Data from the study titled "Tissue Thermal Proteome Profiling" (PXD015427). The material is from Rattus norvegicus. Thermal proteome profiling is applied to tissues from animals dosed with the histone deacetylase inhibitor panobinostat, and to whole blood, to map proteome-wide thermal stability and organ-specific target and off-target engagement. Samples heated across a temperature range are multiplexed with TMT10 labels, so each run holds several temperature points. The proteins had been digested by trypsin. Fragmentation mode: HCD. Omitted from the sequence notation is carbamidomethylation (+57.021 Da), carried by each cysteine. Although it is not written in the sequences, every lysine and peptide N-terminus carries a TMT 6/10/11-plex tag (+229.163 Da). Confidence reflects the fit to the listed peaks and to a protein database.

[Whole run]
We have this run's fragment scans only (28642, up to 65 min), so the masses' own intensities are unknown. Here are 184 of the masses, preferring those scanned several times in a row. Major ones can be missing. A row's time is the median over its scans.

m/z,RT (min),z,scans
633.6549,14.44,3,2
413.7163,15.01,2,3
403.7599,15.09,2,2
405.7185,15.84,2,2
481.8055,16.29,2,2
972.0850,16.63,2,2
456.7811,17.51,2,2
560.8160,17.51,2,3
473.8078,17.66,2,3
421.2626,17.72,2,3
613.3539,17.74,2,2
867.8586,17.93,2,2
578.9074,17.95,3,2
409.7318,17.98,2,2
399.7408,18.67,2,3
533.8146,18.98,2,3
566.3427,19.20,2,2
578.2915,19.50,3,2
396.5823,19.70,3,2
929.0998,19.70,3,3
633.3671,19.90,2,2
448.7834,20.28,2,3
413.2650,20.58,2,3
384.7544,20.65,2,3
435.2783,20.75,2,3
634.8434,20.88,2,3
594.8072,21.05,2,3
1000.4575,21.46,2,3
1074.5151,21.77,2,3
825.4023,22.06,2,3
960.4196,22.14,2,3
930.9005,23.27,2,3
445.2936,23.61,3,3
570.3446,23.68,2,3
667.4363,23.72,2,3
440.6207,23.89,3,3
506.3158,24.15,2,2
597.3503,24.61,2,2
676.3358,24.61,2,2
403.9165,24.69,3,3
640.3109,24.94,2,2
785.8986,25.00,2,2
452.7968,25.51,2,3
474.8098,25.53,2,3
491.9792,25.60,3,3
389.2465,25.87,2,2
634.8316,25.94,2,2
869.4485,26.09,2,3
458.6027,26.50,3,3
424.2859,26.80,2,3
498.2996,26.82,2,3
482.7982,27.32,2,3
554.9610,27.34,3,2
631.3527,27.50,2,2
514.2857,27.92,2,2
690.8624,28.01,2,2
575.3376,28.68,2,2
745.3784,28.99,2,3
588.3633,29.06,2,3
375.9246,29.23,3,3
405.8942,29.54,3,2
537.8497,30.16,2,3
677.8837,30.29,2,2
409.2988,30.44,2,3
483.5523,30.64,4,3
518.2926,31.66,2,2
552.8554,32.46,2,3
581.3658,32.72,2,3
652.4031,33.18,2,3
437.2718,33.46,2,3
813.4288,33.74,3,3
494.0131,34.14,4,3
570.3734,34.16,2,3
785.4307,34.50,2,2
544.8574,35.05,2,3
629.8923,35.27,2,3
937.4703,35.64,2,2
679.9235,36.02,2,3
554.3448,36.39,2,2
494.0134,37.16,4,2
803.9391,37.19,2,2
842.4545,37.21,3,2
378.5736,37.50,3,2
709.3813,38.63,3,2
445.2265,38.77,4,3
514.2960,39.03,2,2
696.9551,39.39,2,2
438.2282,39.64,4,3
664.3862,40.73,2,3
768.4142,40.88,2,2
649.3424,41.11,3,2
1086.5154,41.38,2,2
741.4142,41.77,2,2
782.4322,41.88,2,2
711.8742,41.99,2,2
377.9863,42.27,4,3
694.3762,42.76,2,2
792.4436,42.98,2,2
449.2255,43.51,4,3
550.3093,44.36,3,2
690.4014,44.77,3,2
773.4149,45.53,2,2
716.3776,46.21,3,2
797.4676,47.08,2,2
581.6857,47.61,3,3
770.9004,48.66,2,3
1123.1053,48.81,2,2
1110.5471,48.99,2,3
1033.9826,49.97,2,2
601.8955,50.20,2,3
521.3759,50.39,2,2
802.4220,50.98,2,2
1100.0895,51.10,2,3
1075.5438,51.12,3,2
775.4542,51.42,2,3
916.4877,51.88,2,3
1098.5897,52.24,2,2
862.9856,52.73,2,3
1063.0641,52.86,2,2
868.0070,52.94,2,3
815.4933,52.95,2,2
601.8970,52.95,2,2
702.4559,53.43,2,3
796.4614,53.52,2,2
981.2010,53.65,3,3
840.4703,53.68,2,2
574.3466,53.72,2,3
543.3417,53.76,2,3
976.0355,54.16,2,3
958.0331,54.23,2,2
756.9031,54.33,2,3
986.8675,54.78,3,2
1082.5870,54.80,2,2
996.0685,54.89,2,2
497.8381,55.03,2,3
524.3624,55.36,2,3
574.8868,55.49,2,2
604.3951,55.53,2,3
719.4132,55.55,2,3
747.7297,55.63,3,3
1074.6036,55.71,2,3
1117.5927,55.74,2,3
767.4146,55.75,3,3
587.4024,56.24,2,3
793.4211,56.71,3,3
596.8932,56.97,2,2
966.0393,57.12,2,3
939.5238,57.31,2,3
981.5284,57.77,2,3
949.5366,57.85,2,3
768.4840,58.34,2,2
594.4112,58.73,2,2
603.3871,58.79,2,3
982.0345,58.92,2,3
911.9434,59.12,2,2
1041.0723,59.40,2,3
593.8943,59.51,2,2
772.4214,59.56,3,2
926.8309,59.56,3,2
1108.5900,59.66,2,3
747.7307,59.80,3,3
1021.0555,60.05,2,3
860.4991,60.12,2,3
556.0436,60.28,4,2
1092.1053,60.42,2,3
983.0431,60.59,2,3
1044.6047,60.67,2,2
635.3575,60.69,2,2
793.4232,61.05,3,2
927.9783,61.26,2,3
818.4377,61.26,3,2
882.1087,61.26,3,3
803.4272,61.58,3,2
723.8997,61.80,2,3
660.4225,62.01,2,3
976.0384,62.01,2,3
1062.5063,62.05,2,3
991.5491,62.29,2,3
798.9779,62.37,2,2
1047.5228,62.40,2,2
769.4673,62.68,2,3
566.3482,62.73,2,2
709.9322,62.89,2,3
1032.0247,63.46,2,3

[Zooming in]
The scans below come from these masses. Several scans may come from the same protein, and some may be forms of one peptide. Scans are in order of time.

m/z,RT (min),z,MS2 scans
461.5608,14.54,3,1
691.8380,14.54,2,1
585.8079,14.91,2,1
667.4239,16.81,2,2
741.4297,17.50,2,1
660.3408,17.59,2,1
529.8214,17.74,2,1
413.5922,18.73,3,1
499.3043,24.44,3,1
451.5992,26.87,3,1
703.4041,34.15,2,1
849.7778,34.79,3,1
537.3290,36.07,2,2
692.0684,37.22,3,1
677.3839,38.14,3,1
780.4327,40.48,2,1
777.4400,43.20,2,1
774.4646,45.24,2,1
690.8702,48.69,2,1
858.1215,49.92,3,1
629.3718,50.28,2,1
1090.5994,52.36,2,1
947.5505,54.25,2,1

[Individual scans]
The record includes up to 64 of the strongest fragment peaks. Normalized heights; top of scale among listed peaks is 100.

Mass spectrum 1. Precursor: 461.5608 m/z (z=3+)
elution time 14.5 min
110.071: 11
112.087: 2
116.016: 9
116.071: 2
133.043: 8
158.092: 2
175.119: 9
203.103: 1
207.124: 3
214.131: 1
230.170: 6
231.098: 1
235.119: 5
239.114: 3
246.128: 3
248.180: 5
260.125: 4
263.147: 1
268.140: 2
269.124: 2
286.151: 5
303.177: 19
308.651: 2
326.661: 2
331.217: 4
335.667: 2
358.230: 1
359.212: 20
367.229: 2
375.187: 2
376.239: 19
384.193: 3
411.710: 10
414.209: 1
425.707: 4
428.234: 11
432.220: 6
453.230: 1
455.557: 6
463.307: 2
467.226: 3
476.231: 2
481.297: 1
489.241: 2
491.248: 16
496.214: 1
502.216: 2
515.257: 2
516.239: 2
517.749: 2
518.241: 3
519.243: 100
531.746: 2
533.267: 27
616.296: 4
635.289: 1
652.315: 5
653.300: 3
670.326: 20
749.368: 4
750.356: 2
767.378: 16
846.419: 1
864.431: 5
Labelled peaks:
175.119 → y1 +R
303.177 → y2 +Q
432.220 → y3 +E
533.267 → y4 +T
670.326 → y5 +H
335.667 → y5++
767.378 → y6 +P
384.193 → y6++
864.431 → y7 +P
359.212 → b1 +E
519.243 → b2 +C
616.296 → b3 +P
425.707 → b5++ +PH
476.231 → b6++ +T
158.092 → y1-NH3
286.151 → y2-NH3
414.209 → y3-H2O
515.257 → y4-H2O
516.239 → y4-NH3
652.315 → y5-H2O
653.300 → y5-NH3
326.661 → y5-H2O++
749.368 → y6-H2O
750.356 → y6-NH3
375.187 → y6-H2O++
846.419 → y7-H2O
467.226 → b6-H2O++
531.746 → b7-H2O++
331.217 → a1
491.248 → a2
455.557 → precursor-H2O+++
203.103 → int TE-CO
207.124 → int PH-CO
231.098 → int TE
235.119 → int PH
239.114 → int HT
496.214 → int HTEQ
110.071 → imm(H)
112.087 → imm(R-NH3)
133.043 → imm(C(cam))
230.170 → intact tag
First choice: ECPPHTEQR (0.99)

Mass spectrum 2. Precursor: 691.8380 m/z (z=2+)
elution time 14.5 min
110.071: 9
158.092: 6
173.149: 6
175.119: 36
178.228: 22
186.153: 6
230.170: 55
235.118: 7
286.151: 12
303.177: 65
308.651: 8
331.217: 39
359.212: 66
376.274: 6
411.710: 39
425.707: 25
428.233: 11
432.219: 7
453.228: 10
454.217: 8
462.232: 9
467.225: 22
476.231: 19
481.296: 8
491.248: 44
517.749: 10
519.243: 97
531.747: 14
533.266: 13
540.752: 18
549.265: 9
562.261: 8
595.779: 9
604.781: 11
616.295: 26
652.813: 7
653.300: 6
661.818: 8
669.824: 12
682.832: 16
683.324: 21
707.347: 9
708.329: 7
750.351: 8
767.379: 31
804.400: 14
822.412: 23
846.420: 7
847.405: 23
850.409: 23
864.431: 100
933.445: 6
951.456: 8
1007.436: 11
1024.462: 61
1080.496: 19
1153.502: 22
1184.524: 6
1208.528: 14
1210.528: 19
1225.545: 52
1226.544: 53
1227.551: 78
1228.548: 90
The same neutral mass as scan 1, in a different charge state and at about the same time. Shared peaks include scan 1's b5++, b6++, y1, y2, y3, y4, y6 and y7.
Labelled peaks:
175.119 → y1 +R
303.177 → y2 +Q
432.219 → y3 +E
533.266 → y4 +T
767.379 → y6 +PH
864.431 → y7 +P
1024.462 → y8 +C
359.212 → b1 +E
519.243 → b2 +C
616.295 → b3 +P
850.409 → b5 +PH
425.707 → b5++
951.456 → b6 +T
476.231 → b6++
1080.496 → b7 +E
540.752 → b7++
604.781 → b8++ +Q
158.092 → y1-NH3
286.151 → y2-NH3
653.300 → y5-NH3
750.351 → y6-NH3
846.420 → y7-H2O
847.405 → y7-NH3
1007.436 → y8-NH3
933.445 → b6-H2O
467.225 → b6-H2O++
531.747 → b7-H2O++
595.779 → b8-H2O++
331.217 → a1
491.248 → a2
822.412 → a5
682.832 → precursor-H2O++
683.324 → precursor-NH3++
235.118 → int PH
562.261 → int PPHTE
110.071 → imm(H)
230.170 → intact tag
First choice: ECPPHTEQR (0.99)

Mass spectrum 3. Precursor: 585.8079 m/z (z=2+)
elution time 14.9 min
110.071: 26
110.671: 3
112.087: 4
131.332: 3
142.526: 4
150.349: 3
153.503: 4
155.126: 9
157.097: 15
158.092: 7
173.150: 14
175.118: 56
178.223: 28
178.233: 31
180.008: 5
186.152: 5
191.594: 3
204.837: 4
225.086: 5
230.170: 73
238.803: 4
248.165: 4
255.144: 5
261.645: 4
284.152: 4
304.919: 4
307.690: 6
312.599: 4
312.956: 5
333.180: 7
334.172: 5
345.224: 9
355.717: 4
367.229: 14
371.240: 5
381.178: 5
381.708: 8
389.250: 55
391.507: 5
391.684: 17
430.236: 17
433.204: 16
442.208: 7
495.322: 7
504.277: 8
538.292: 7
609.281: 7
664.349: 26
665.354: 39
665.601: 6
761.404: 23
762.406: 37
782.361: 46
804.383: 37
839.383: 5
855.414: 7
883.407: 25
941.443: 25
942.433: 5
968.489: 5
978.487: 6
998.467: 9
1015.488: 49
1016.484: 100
Labelled peaks:
175.118 → y1 +R
389.250 → y3 +TI
504.277 → y4 +D
804.383 → y7 +GNE
367.229 → b1 +H
538.292 → b3 +GN
334.172 → b4++ +E
782.361 → b5 +D
391.684 → b5++
883.407 → b6 +T
442.208 → b6++
158.092 → y1-NH3
371.240 → y3-H2O
433.204 → b6-H2O++
978.487 → b7-H2O
855.414 → a6
110.071 → imm(H)
112.087 → imm(R-NH3)
230.170 → intact tag
First choice: HGNEDTIR (0.98)

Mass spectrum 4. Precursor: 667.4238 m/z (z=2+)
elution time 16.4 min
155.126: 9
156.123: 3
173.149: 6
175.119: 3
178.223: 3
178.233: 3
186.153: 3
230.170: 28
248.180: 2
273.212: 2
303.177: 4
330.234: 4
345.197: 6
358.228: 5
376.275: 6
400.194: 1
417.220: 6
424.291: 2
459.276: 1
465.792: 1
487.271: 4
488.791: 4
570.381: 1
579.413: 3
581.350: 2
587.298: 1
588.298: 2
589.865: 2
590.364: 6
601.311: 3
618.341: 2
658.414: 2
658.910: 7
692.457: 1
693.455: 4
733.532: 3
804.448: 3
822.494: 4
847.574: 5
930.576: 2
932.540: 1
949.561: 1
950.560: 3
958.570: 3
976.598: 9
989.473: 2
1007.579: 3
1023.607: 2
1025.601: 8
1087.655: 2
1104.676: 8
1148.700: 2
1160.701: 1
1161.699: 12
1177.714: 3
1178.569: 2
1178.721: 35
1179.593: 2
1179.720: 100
Labelled peaks: no assignments
First choice: no peptide assigned

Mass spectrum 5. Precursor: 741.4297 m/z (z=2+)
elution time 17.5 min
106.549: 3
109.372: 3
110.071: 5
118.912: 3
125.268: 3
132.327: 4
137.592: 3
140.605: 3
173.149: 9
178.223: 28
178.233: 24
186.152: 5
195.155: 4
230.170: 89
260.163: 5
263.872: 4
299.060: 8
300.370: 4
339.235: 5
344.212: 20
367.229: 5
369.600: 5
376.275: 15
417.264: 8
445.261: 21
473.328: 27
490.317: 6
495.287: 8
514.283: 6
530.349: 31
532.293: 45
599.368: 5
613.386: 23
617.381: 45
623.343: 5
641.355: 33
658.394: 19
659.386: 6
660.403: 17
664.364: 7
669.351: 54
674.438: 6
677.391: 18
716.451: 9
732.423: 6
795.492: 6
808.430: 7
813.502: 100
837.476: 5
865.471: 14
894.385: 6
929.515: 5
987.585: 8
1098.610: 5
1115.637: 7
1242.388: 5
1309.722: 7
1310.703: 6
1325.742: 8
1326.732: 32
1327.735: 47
Labelled peaks:
376.275 → y1 +K
473.328 → y2 +P
530.349 → y3 +G
617.381 → y4 +S
716.451 → y5 +V
813.502 → y6 +P
344.212 → b1 +N
445.261 → b2 +T
532.293 → b3 +S
669.351 → b4 +H
865.471 → b6 +PV
599.368 → y4-H2O
795.492 → y6-H2O
514.283 → b3-H2O
417.264 → a2
641.355 → a4
837.476 → a6
732.423 → precursor-H2O++
110.071 → imm(H)
230.170 → intact tag
First choice: NTSHPVSGPK (0.99)

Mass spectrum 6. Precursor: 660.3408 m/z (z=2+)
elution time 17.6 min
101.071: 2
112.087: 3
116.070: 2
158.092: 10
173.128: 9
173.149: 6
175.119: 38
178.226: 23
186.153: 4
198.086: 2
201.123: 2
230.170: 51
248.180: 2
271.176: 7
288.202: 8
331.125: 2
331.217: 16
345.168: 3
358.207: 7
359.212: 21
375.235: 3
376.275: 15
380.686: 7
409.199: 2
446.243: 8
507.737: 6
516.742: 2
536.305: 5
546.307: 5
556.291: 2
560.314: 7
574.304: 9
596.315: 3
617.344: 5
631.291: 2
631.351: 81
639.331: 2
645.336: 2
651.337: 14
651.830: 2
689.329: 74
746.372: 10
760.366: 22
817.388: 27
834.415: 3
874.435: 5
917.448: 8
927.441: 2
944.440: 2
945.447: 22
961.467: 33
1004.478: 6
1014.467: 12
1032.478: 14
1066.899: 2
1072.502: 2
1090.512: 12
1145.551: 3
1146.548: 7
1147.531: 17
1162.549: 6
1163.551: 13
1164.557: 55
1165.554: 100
Labelled peaks:
175.119 → y1 +R
288.202 → y2 +L
375.235 → y3 +S
560.314 → y5 +GQ
631.351 → y6 +A
746.372 → y7 +D
874.435 → y8 +Q
961.467 → y9 +S
359.212 → b1 +E
446.243 → b2 +S
574.304 → b3 +Q
689.329 → b4 +D
760.366 → b5 +A
817.388 → b6 +G
945.447 → b7 +Q
1032.478 → b8 +S
1145.551 → b9 +L
158.092 → y1-NH3
271.176 → y2-NH3
358.207 → y3-NH3
944.440 → y9-NH3
556.291 → b3-H2O
927.441 → b7-H2O
1014.467 → b8-H2O
331.217 → a1
546.307 → a3
917.448 → a7
1004.478 → a8
651.337 → precursor-H2O++
651.830 → precursor-NH3++
173.128 → int SL-CO
201.123 → int SL
331.125 → int SQD
101.071 → imm(Q)
112.087 → imm(R-NH3)
230.170 → intact tag
First choice: ESQDAGQSLR (0.99)

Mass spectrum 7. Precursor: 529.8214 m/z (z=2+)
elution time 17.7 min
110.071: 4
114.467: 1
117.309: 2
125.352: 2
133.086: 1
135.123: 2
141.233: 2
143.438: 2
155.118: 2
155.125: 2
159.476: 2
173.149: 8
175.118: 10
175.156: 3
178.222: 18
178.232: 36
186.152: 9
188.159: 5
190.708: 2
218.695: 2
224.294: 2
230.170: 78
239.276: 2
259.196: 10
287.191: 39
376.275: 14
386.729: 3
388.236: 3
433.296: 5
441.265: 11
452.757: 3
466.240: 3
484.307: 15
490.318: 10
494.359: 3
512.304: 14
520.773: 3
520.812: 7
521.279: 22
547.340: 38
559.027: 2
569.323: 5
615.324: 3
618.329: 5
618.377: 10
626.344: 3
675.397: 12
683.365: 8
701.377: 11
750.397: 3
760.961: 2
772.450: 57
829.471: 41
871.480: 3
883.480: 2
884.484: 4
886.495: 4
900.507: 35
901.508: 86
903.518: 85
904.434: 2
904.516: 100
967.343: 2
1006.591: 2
Labelled peaks:
376.275 → y1 +K
433.296 → y2 +G
490.318 → y3 +G
547.340 → y4 +G
618.377 → y5 +A
675.397 → y6 +G
772.450 → y7 +P
386.729 → y7++
287.191 → b1 +G
441.265 → b3 +PG
512.304 → b4 +A
569.323 → b5 +G
626.344 → b6 +G
683.365 → b7 +G
259.196 → a1
484.307 → a4
520.812 → precursor-H2O++
230.170 → intact tag
First choice: GPGAGGGK (0.99)

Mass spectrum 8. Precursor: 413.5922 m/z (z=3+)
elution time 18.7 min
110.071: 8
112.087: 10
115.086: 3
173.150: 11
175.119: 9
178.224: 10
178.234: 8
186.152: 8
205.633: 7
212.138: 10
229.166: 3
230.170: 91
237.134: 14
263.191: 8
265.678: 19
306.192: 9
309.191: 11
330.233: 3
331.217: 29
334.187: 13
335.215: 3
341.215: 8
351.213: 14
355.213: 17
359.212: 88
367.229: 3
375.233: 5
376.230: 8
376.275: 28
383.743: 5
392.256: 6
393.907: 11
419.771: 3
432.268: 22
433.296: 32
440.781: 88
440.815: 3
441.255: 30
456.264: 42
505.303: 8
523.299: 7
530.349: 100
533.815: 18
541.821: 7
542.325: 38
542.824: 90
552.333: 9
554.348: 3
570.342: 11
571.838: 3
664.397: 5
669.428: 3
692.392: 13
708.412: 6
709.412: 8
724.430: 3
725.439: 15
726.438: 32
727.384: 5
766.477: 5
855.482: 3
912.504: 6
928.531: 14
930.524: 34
Labelled peaks:
376.275 → y1 +K
433.296 → y2 +G
530.349 → y3 +P
265.678 → y3++
392.256 → y5++ +PR
440.781 → y6++ +P
359.212 → b1 +E
456.264 → b2 +P
709.412 → b4 +PR
355.213 → b4++
669.428 → y4-NH3
335.215 → y4-NH3++
766.477 → y5-NH3
383.743 → y5-NH3++
432.268 → y6-NH3++
692.392 → b4-NH3
331.217 → a1
351.213 → int PPR
112.087 → imm(R-NH3)
230.170 → intact tag
First choice: EPPRPGK (0.95)

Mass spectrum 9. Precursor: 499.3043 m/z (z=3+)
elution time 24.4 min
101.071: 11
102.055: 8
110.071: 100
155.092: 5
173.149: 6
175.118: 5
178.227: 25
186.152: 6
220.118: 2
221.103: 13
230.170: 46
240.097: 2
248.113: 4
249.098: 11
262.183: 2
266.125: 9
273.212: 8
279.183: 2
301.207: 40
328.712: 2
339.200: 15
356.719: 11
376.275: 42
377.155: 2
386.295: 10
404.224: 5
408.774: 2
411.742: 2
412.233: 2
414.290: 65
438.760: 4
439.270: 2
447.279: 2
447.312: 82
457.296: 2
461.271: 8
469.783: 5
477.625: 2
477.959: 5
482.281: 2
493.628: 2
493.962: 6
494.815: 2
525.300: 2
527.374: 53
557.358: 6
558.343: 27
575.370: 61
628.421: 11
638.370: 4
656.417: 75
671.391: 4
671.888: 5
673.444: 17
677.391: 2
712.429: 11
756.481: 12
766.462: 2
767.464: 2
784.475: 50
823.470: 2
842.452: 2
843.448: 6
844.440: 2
Labelled peaks:
376.275 → y1 +K
447.312 → y2 +A
575.370 → y3 +Q
712.429 → y4 +H
356.719 → y4++
301.207 → b1 +A
414.290 → b2 +I
527.374 → b3 +I
656.417 → b4 +E
784.475 → b5 +Q
461.271 → b6++ +H
525.300 → b7++ +Q
557.358 → y3-H2O
558.343 → y3-NH3
412.233 → y5-NH3++
766.462 → b5-H2O
273.212 → a1
386.295 → a2
628.421 → a4
756.481 → a5
493.628 → precursor-NH3+++
266.125 → int QH
101.071 → imm(Q)
102.055 → imm(E)
110.071 → imm(H)
230.170 → intact tag
First choice: AIIEQHQAK (0.99)

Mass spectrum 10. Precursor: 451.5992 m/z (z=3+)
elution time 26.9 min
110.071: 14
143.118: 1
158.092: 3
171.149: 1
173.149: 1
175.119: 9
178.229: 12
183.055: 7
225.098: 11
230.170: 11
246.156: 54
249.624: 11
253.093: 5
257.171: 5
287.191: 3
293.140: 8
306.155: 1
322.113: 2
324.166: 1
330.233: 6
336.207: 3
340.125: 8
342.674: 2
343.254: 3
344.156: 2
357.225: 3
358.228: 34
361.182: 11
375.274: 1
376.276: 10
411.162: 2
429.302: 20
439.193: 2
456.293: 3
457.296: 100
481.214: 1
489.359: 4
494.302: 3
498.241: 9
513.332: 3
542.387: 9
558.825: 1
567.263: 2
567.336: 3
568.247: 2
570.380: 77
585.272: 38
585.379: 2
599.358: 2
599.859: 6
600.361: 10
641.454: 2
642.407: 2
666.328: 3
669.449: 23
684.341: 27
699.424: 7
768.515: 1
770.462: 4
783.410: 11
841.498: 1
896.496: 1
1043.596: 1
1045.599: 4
Labelled peaks:
175.119 → y1 +R
246.156 → y2 +A
361.182 → y3 +D
498.241 → y4 +H
249.624 → y4++
585.272 → y5 +S
293.140 → y5++
684.341 → y6 +V
342.674 → y6++
783.410 → y7 +V
896.496 → y8 +I
287.191 → b1 +G
358.228 → b2 +A
457.296 → b3 +V
570.380 → b4 +I
669.449 → b5 +V
768.515 → b6 +V
158.092 → y1-NH3
344.156 → y3-NH3
481.214 → y4-NH3
567.263 → y5-H2O
568.247 → y5-NH3
666.328 → y6-H2O
330.233 → a2
429.302 → a3
542.387 → a4
641.454 → a5
225.098 → int SH
253.093 → int HD
306.155 → int VSH-H2O
322.113 → int SHD-H2O
324.166 → int VSH
340.125 → int SHD
411.162 → int SHDA
439.193 → int VSHD
110.071 → imm(H)
230.170 → intact tag
First choice: GAVIVVSHDAR (0.99)

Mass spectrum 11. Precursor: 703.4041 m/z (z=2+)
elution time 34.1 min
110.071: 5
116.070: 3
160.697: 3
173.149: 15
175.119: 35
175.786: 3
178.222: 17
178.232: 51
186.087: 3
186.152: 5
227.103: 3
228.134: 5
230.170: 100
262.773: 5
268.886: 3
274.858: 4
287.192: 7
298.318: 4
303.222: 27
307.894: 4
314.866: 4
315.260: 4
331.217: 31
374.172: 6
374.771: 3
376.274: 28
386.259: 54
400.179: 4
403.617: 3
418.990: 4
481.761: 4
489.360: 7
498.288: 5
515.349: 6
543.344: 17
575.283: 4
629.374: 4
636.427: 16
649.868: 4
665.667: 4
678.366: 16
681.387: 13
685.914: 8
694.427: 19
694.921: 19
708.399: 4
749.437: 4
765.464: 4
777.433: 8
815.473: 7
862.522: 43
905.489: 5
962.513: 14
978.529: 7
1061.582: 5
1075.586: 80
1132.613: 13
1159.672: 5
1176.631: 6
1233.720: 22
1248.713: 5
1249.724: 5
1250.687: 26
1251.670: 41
Labelled peaks:
175.119 → y1 +R
629.374 → y6
815.473 → y8 +SV
978.529 → y9 +Y
1075.586 → y10 +P
331.217 → b1 +T
678.366 → b4 +PYS
777.433 → b5 +V
905.489 → b6 +Q
962.513 → b7 +G
1061.582 → b8 +V
1132.613 → b9 +A
303.222 → a1
749.437 → a5
228.134 → int GVA
575.283 → int PYSVQ
230.170 → intact tag
First choice: TPYSVQGVAVR (0.99)

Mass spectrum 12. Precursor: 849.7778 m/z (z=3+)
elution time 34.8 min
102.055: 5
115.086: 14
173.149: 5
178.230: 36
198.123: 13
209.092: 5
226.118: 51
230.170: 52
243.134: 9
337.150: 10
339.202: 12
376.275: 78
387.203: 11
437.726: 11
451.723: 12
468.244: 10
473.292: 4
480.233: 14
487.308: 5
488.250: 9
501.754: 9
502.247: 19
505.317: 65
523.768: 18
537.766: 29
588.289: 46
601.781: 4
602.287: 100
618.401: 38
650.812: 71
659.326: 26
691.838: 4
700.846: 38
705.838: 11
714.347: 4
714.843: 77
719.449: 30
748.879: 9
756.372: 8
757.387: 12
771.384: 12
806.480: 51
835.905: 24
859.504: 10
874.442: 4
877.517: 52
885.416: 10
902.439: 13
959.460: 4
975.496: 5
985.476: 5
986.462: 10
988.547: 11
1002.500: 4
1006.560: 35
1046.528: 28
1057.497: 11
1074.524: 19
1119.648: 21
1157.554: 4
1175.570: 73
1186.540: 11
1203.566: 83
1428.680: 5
Labelled peaks:
376.275 → y1 +K
505.317 → y2 +E
618.401 → y3 +L
719.449 → y4 +T
806.480 → y5 +S
877.517 → y6 +A
1006.560 → y7 +E
1119.648 → y8 +L
387.203 → b4++
902.439 → b5 +E
451.723 → b5++
502.247 → b6++ +T
1074.524 → b7 +A
537.766 → b7++
1203.566 → b8 +E
602.287 → b8++
650.812 → b9++ +P
1428.680 → b10 +Q
714.843 → b10++
771.384 → b11++ +L
835.905 → b12++ +E
487.308 → y2-H2O
859.504 → y6-H2O
988.547 → y7-H2O
756.372 → b4-NH3
885.416 → b5-NH3
985.476 → b6-H2O
986.462 → b6-NH3
1057.497 → b7-NH3
1186.540 → b8-NH3
705.838 → b10-H2O++
874.442 → a5
1046.528 → a7
1175.570 → a8
198.123 → int PQ-CO
226.118 → int PQ
243.134 → int LE
339.202 → int PQL
468.244 → int EPQL
102.055 → imm(E)
230.170 → intact tag
First choice: EREEETAEPQLEASTLEK (0.99)

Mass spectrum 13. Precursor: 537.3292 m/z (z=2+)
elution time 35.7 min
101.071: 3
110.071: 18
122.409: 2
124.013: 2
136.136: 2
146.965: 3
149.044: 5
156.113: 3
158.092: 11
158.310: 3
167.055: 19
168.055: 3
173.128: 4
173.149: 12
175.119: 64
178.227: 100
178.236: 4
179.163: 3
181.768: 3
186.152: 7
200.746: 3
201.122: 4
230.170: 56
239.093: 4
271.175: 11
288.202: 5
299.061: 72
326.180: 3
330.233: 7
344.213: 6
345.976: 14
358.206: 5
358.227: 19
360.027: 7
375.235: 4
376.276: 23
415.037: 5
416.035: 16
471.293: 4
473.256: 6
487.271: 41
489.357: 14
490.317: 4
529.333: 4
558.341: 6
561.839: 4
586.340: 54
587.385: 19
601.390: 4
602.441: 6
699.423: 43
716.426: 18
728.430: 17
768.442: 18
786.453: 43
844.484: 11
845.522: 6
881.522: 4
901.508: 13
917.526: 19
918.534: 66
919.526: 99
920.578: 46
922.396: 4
Labelled peaks:
175.119 → y1 +R
288.202 → y2 +L
375.235 → y3 +S
587.385 → y5 +VL
716.426 → y6 +E
358.227 → b1 +Q
487.271 → b2 +E
586.340 → b3 +V
699.423 → b4 +L
786.453 → b5 +S
158.092 → y1-NH3
271.175 → y2-NH3
358.206 → y3-NH3
471.293 → y4-NH3
768.442 → b5-H2O
881.522 → b6-H2O
330.233 → a1
558.341 → a3
101.071 → imm(Q)
230.170 → intact tag
First choice: QEVLSLR (0.99)

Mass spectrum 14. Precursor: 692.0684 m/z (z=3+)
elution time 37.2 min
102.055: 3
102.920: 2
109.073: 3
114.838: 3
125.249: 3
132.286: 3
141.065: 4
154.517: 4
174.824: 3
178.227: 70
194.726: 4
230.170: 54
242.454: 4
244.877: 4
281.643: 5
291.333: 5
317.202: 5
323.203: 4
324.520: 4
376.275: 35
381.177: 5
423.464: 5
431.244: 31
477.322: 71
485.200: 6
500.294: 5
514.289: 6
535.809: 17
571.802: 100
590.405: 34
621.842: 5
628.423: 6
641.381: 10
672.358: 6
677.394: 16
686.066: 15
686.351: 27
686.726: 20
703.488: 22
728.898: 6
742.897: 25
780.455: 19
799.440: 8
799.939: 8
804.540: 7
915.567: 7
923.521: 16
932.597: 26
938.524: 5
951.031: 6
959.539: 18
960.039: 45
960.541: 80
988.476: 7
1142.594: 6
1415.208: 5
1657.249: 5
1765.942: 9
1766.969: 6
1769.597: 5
Labelled peaks:
376.275 → y1 +K
477.322 → y2 +T
590.405 → y3 +I
703.488 → y4 +L
804.540 → y5 +T
932.597 → y6 +Q
317.202 → b1 +S
431.244 → b2 +N
641.381 → b4 +PL
514.289 → b7++ +RTE
1142.594 → b8 +D
571.802 → b8++
686.351 → b10++ +QT
742.897 → b11++ +L
799.440 → b12++ +I
915.567 → y6-NH3
780.455 → b5-NH3
686.066 → precursor-H2O+++
102.055 → imm(E)
230.170 → intact tag
799.939 → b12++ 13C
First choice: SNPLRTEDQTLITK (0.99)

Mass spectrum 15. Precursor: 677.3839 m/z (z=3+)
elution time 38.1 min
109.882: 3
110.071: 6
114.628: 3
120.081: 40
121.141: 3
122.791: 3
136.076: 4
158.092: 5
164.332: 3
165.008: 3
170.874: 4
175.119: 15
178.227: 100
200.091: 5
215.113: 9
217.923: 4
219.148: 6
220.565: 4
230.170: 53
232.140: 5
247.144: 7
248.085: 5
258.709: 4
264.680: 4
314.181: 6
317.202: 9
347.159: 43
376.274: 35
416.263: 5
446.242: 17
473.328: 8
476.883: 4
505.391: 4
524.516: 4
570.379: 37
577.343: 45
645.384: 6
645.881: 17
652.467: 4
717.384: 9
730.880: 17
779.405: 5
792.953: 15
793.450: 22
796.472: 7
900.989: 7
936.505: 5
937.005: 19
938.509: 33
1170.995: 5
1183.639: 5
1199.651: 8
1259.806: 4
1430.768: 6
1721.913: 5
Labelled peaks:
376.274 → y1 +K
473.328 → y2 +P
570.379 → y3 +P
796.472 → y5 +PE
792.953 → y12++
317.202 → b1 +S
446.242 → b2 +E
730.880 → b11++
779.405 → b12++ +P
120.081 → imm(F)
230.170 → intact tag
793.450 → y12++ 13C
First choice: SEPFSTSLRPEPPK (0.90)

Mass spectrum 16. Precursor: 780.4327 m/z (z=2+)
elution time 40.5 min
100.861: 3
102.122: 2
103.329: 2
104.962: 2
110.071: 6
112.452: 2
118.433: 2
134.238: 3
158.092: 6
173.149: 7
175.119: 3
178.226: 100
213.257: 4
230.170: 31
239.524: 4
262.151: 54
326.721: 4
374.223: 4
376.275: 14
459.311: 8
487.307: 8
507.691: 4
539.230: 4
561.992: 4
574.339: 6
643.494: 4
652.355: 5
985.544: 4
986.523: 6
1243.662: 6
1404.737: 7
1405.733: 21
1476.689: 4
Labelled peaks:
175.119 → y1 +R
262.151 → y2 +S
986.523 → y9
1243.662 → y12 +GLS
374.223 → b2 +SG
487.307 → b3 +L
574.339 → b4 +S
985.544 → b8
158.092 → y1-NH3
459.311 → a3
230.170 → intact tag
First choice: SGLSPSLNVVDSR (0.99)

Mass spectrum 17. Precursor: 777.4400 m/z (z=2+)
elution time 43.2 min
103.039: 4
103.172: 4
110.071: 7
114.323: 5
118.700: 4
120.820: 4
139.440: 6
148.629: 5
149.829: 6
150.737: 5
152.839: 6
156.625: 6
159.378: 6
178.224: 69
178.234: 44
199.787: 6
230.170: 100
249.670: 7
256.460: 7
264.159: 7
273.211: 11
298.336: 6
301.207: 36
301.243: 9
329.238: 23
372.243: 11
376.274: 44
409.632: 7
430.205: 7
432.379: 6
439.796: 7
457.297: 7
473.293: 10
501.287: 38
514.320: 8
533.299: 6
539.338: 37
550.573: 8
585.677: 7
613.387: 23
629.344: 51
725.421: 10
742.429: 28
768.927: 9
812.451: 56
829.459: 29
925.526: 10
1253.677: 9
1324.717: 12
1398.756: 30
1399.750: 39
Labelled peaks:
376.274 → y1 +K
539.338 → y2 +Y
725.421 → y3 +W
812.451 → y4 +S
925.526 → y5 +I
1253.677 → y8 +AEQ
301.207 → b1 +A
372.243 → b2 +A
501.287 → b3 +E
629.344 → b4 +Q
742.429 → b5 +I
829.459 → b6 +S
273.211 → a1
473.293 → a3
768.927 → precursor-NH3++
230.170 → intact tag
First choice: AAEQISWYK (0.99)

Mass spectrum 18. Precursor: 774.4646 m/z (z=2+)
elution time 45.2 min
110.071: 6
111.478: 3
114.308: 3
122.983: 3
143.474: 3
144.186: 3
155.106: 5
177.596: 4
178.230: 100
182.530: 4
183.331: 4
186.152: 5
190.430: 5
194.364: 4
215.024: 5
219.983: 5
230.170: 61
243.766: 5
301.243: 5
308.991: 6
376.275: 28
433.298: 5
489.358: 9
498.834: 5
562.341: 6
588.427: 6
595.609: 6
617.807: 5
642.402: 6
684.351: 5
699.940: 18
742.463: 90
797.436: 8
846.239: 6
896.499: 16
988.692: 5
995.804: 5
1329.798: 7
Labelled peaks: no assignments
First choice: not identified

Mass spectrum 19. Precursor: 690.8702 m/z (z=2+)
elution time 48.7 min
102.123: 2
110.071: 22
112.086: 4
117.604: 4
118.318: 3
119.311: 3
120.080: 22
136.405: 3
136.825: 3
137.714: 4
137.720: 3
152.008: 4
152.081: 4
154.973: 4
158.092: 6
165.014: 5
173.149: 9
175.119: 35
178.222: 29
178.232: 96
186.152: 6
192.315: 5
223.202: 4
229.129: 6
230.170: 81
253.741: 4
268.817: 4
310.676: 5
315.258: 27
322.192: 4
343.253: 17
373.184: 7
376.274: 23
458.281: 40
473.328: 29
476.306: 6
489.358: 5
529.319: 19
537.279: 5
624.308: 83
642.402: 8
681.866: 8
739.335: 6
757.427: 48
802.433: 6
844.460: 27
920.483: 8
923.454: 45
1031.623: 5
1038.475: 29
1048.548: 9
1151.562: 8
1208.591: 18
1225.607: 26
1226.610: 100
Labelled peaks:
175.119 → y1 +R
537.279 → y5
624.308 → y6 +S
739.335 → y7 +D
923.454 → y9 +AL
1038.475 → y10 +D
343.253 → b1 +L
458.281 → b2 +D
529.319 → b3 +A
642.402 → b4 +L
757.427 → b5 +D
844.460 → b6 +S
1048.548 → b8 +FG
158.092 → y1-NH3
229.129 → y2-NH3
373.184 → y4-NH3
315.258 → a1
681.866 → precursor-H2O++
112.086 → imm(R-NH3)
120.080 → imm(F)
230.170 → intact tag
First choice: LDALDSFGSAR (0.99)

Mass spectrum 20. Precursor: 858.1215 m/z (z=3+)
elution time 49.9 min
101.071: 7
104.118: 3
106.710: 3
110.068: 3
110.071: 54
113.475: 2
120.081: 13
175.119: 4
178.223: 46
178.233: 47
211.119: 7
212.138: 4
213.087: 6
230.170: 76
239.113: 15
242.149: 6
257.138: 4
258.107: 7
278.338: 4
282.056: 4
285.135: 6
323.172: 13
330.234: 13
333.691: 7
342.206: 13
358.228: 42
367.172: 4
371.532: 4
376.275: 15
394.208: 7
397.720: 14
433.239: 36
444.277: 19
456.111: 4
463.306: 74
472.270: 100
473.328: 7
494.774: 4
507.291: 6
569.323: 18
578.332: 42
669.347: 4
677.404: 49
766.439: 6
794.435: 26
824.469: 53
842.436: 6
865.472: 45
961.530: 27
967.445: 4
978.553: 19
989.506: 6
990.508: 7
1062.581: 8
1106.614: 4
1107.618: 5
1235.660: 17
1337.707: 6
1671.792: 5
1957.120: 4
Labelled peaks:
376.275 → y1 +K
463.306 → y2 +S
578.332 → y3 +D
677.404 → y4 +V
824.469 → y5 +F
961.530 → y6 +H
1062.581 → y7 +T
1337.707 → y9 +FQ
358.228 → b1 +Q
472.270 → b2 +N
569.323 → b3 +P
794.435 → b5 +PQ
865.472 → b6 +A
978.553 → b7 +L
1106.614 → b8 +Q
1235.660 → b9 +E
989.506 → b15-NH3++
330.234 → a1
444.277 → a2
766.439 → a5
211.119 → int TH-CO
239.113 → int TH
242.149 → int LQ
257.138 → int HF-CO
258.107 → int QE
285.135 → int HF
323.172 → int PPQ
367.172 → int QTH
394.208 → int PPQA
507.291 → int PPQAL
101.071 → imm(Q)
110.071 → imm(H)
120.081 → imm(F)
230.170 → intact tag
1107.618 → b8 13C
First choice: QNPPQALQEFQTHFVDSK (0.99)

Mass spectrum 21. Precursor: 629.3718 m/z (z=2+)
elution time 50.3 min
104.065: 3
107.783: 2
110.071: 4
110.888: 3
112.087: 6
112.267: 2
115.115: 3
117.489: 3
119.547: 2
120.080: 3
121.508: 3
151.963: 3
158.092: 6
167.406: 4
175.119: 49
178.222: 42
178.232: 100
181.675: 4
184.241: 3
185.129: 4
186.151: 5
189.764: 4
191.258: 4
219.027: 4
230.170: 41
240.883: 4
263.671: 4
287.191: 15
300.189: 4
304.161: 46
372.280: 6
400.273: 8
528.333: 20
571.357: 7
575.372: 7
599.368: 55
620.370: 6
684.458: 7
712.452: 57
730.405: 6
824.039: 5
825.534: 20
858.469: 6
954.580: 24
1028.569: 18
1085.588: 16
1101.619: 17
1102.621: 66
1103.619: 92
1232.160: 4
Labelled peaks:
175.119 → y1 +R
304.161 → y2 +E
730.405 → y6
858.469 → y7 +Q
287.191 → b1 +G
400.273 → b2 +L
528.333 → b3 +Q
599.368 → b4 +A
712.452 → b5 +L
825.534 → b6 +L
954.580 → b7 +E
158.092 → y1-NH3
372.280 → a2
684.458 → a5
620.370 → precursor-H2O++
112.087 → imm(R-NH3)
230.170 → intact tag
First choice: GLQALLEER (0.99)

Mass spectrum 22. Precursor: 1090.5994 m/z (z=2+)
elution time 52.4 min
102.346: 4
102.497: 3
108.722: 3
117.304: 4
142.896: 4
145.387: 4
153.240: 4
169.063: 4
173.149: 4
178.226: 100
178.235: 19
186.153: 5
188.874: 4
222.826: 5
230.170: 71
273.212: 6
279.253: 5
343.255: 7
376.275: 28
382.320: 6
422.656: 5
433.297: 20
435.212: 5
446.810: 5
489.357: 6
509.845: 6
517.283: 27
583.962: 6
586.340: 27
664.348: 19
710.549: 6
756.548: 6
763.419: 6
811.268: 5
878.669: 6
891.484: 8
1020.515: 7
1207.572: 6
Labelled peaks:
376.275 → y1 +K
433.297 → y2 +G
517.283 → b3 +ASE
664.348 → b4 +F
763.419 → b5 +V
891.484 → b6 +Q
1020.515 → b7 +E
273.212 → a1
230.170 → intact tag
First choice: ASEFVQEASTLQGAVGK (0.90)

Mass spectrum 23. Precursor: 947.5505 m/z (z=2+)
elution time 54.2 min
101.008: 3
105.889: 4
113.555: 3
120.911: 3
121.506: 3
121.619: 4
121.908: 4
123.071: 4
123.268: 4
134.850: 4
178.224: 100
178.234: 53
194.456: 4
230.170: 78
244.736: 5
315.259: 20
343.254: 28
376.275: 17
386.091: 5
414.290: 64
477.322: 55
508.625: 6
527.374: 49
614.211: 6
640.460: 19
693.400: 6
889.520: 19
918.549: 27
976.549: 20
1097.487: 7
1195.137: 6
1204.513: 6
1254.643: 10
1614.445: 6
Labelled peaks:
376.275 → y1 +K
477.322 → y2 +T
693.400 → y4 +TD
889.520 → y6 +PV
976.549 → y7 +S
1254.643 → y9 +YD
343.254 → b1 +I
414.290 → b2 +A
527.374 → b3 +I
640.460 → b4 +I
918.549 → b6 +YD
315.259 → a1
230.170 → intact tag
First choice: IAIIYDSPVTDTK (0.99)

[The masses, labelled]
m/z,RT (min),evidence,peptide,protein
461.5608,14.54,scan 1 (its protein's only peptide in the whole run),ECPPHTEQR,Cops7b (rests on one peptide)
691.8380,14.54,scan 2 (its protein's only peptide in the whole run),ECPPHTEQR,Cops7b (rests on one peptide)
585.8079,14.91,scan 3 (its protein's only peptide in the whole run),HGNEDTIR,Xab2 (rests on one peptide)
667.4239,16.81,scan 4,not assigned,-
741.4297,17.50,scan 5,NTSHPVSGPK,Sass6
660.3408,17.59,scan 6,ESQDAGQSLR,Sass6
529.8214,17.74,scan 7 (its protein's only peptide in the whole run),GPGAGGGK,Wipf3 (rests on one peptide)
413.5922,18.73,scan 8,EPPRPGK,Abcf1
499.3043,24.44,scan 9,AIIEQHQAK,Urb1
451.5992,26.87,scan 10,GAVIVVSHDAR,Abcf1
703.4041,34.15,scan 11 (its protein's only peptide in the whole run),TPYSVQGVAVR,Prss46 (rests on one peptide)
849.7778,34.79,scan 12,EREEETAEPQLEASTLEK,Urb1
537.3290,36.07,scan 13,QEVLSLR,Sass6
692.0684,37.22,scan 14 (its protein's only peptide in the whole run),SNPLRTEDQTLITK,Cstf3 (rests on one peptide)
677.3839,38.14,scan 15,SEPFSTSLRPEPPK,Brd4
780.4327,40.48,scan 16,SGLSPSLNVVDSR,Sass6
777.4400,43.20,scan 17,AAEQISWYK,Acss3
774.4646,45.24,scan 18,not assigned,-
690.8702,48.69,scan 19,LDALDSFGSAR,Zc3h7b
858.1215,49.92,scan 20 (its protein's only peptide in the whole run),QNPPQALQEFQTHFVDSK,Them4 (rests on one peptide)
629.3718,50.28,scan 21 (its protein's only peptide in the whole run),GLQALLEER,Cc2d1b (rests on one peptide)
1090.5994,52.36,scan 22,ASEFVQEASTLQGAVGK,Urb1
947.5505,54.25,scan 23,IAIIYDSPVTDTK,Acss3

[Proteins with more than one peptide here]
- Scans 5, 6, 13 and 16: 4 peptides of Spindle assembly abnormal protein 6 homolog (Sass6, A0ABK0M5F4). These scans cover residues 339-345, 473-482, 552-564 and 594-603 of its 701 residues.
- Scans 8 and 10: 2 peptides of ATP-binding cassette sub-family F member 1 (Abcf1, Q6MG08). These scans cover residues 210-216 and 784-794 of its 839 residues.
- Scans 9, 12 and 22: 3 peptides of URB1 ribosome biogenesis homolog (Urb1, D4A7S4). These scans cover residues 721-737, 2002-2010 and 2040-2057 of its 2278 residues.
- Scans 17 and 23: 2 peptides of Acyl-CoA synthetase short-chain family member 3, mitochondrial (Acss3, A0A0G2K047). These scans cover residues 76-84 and 125-137 of its 683 residues.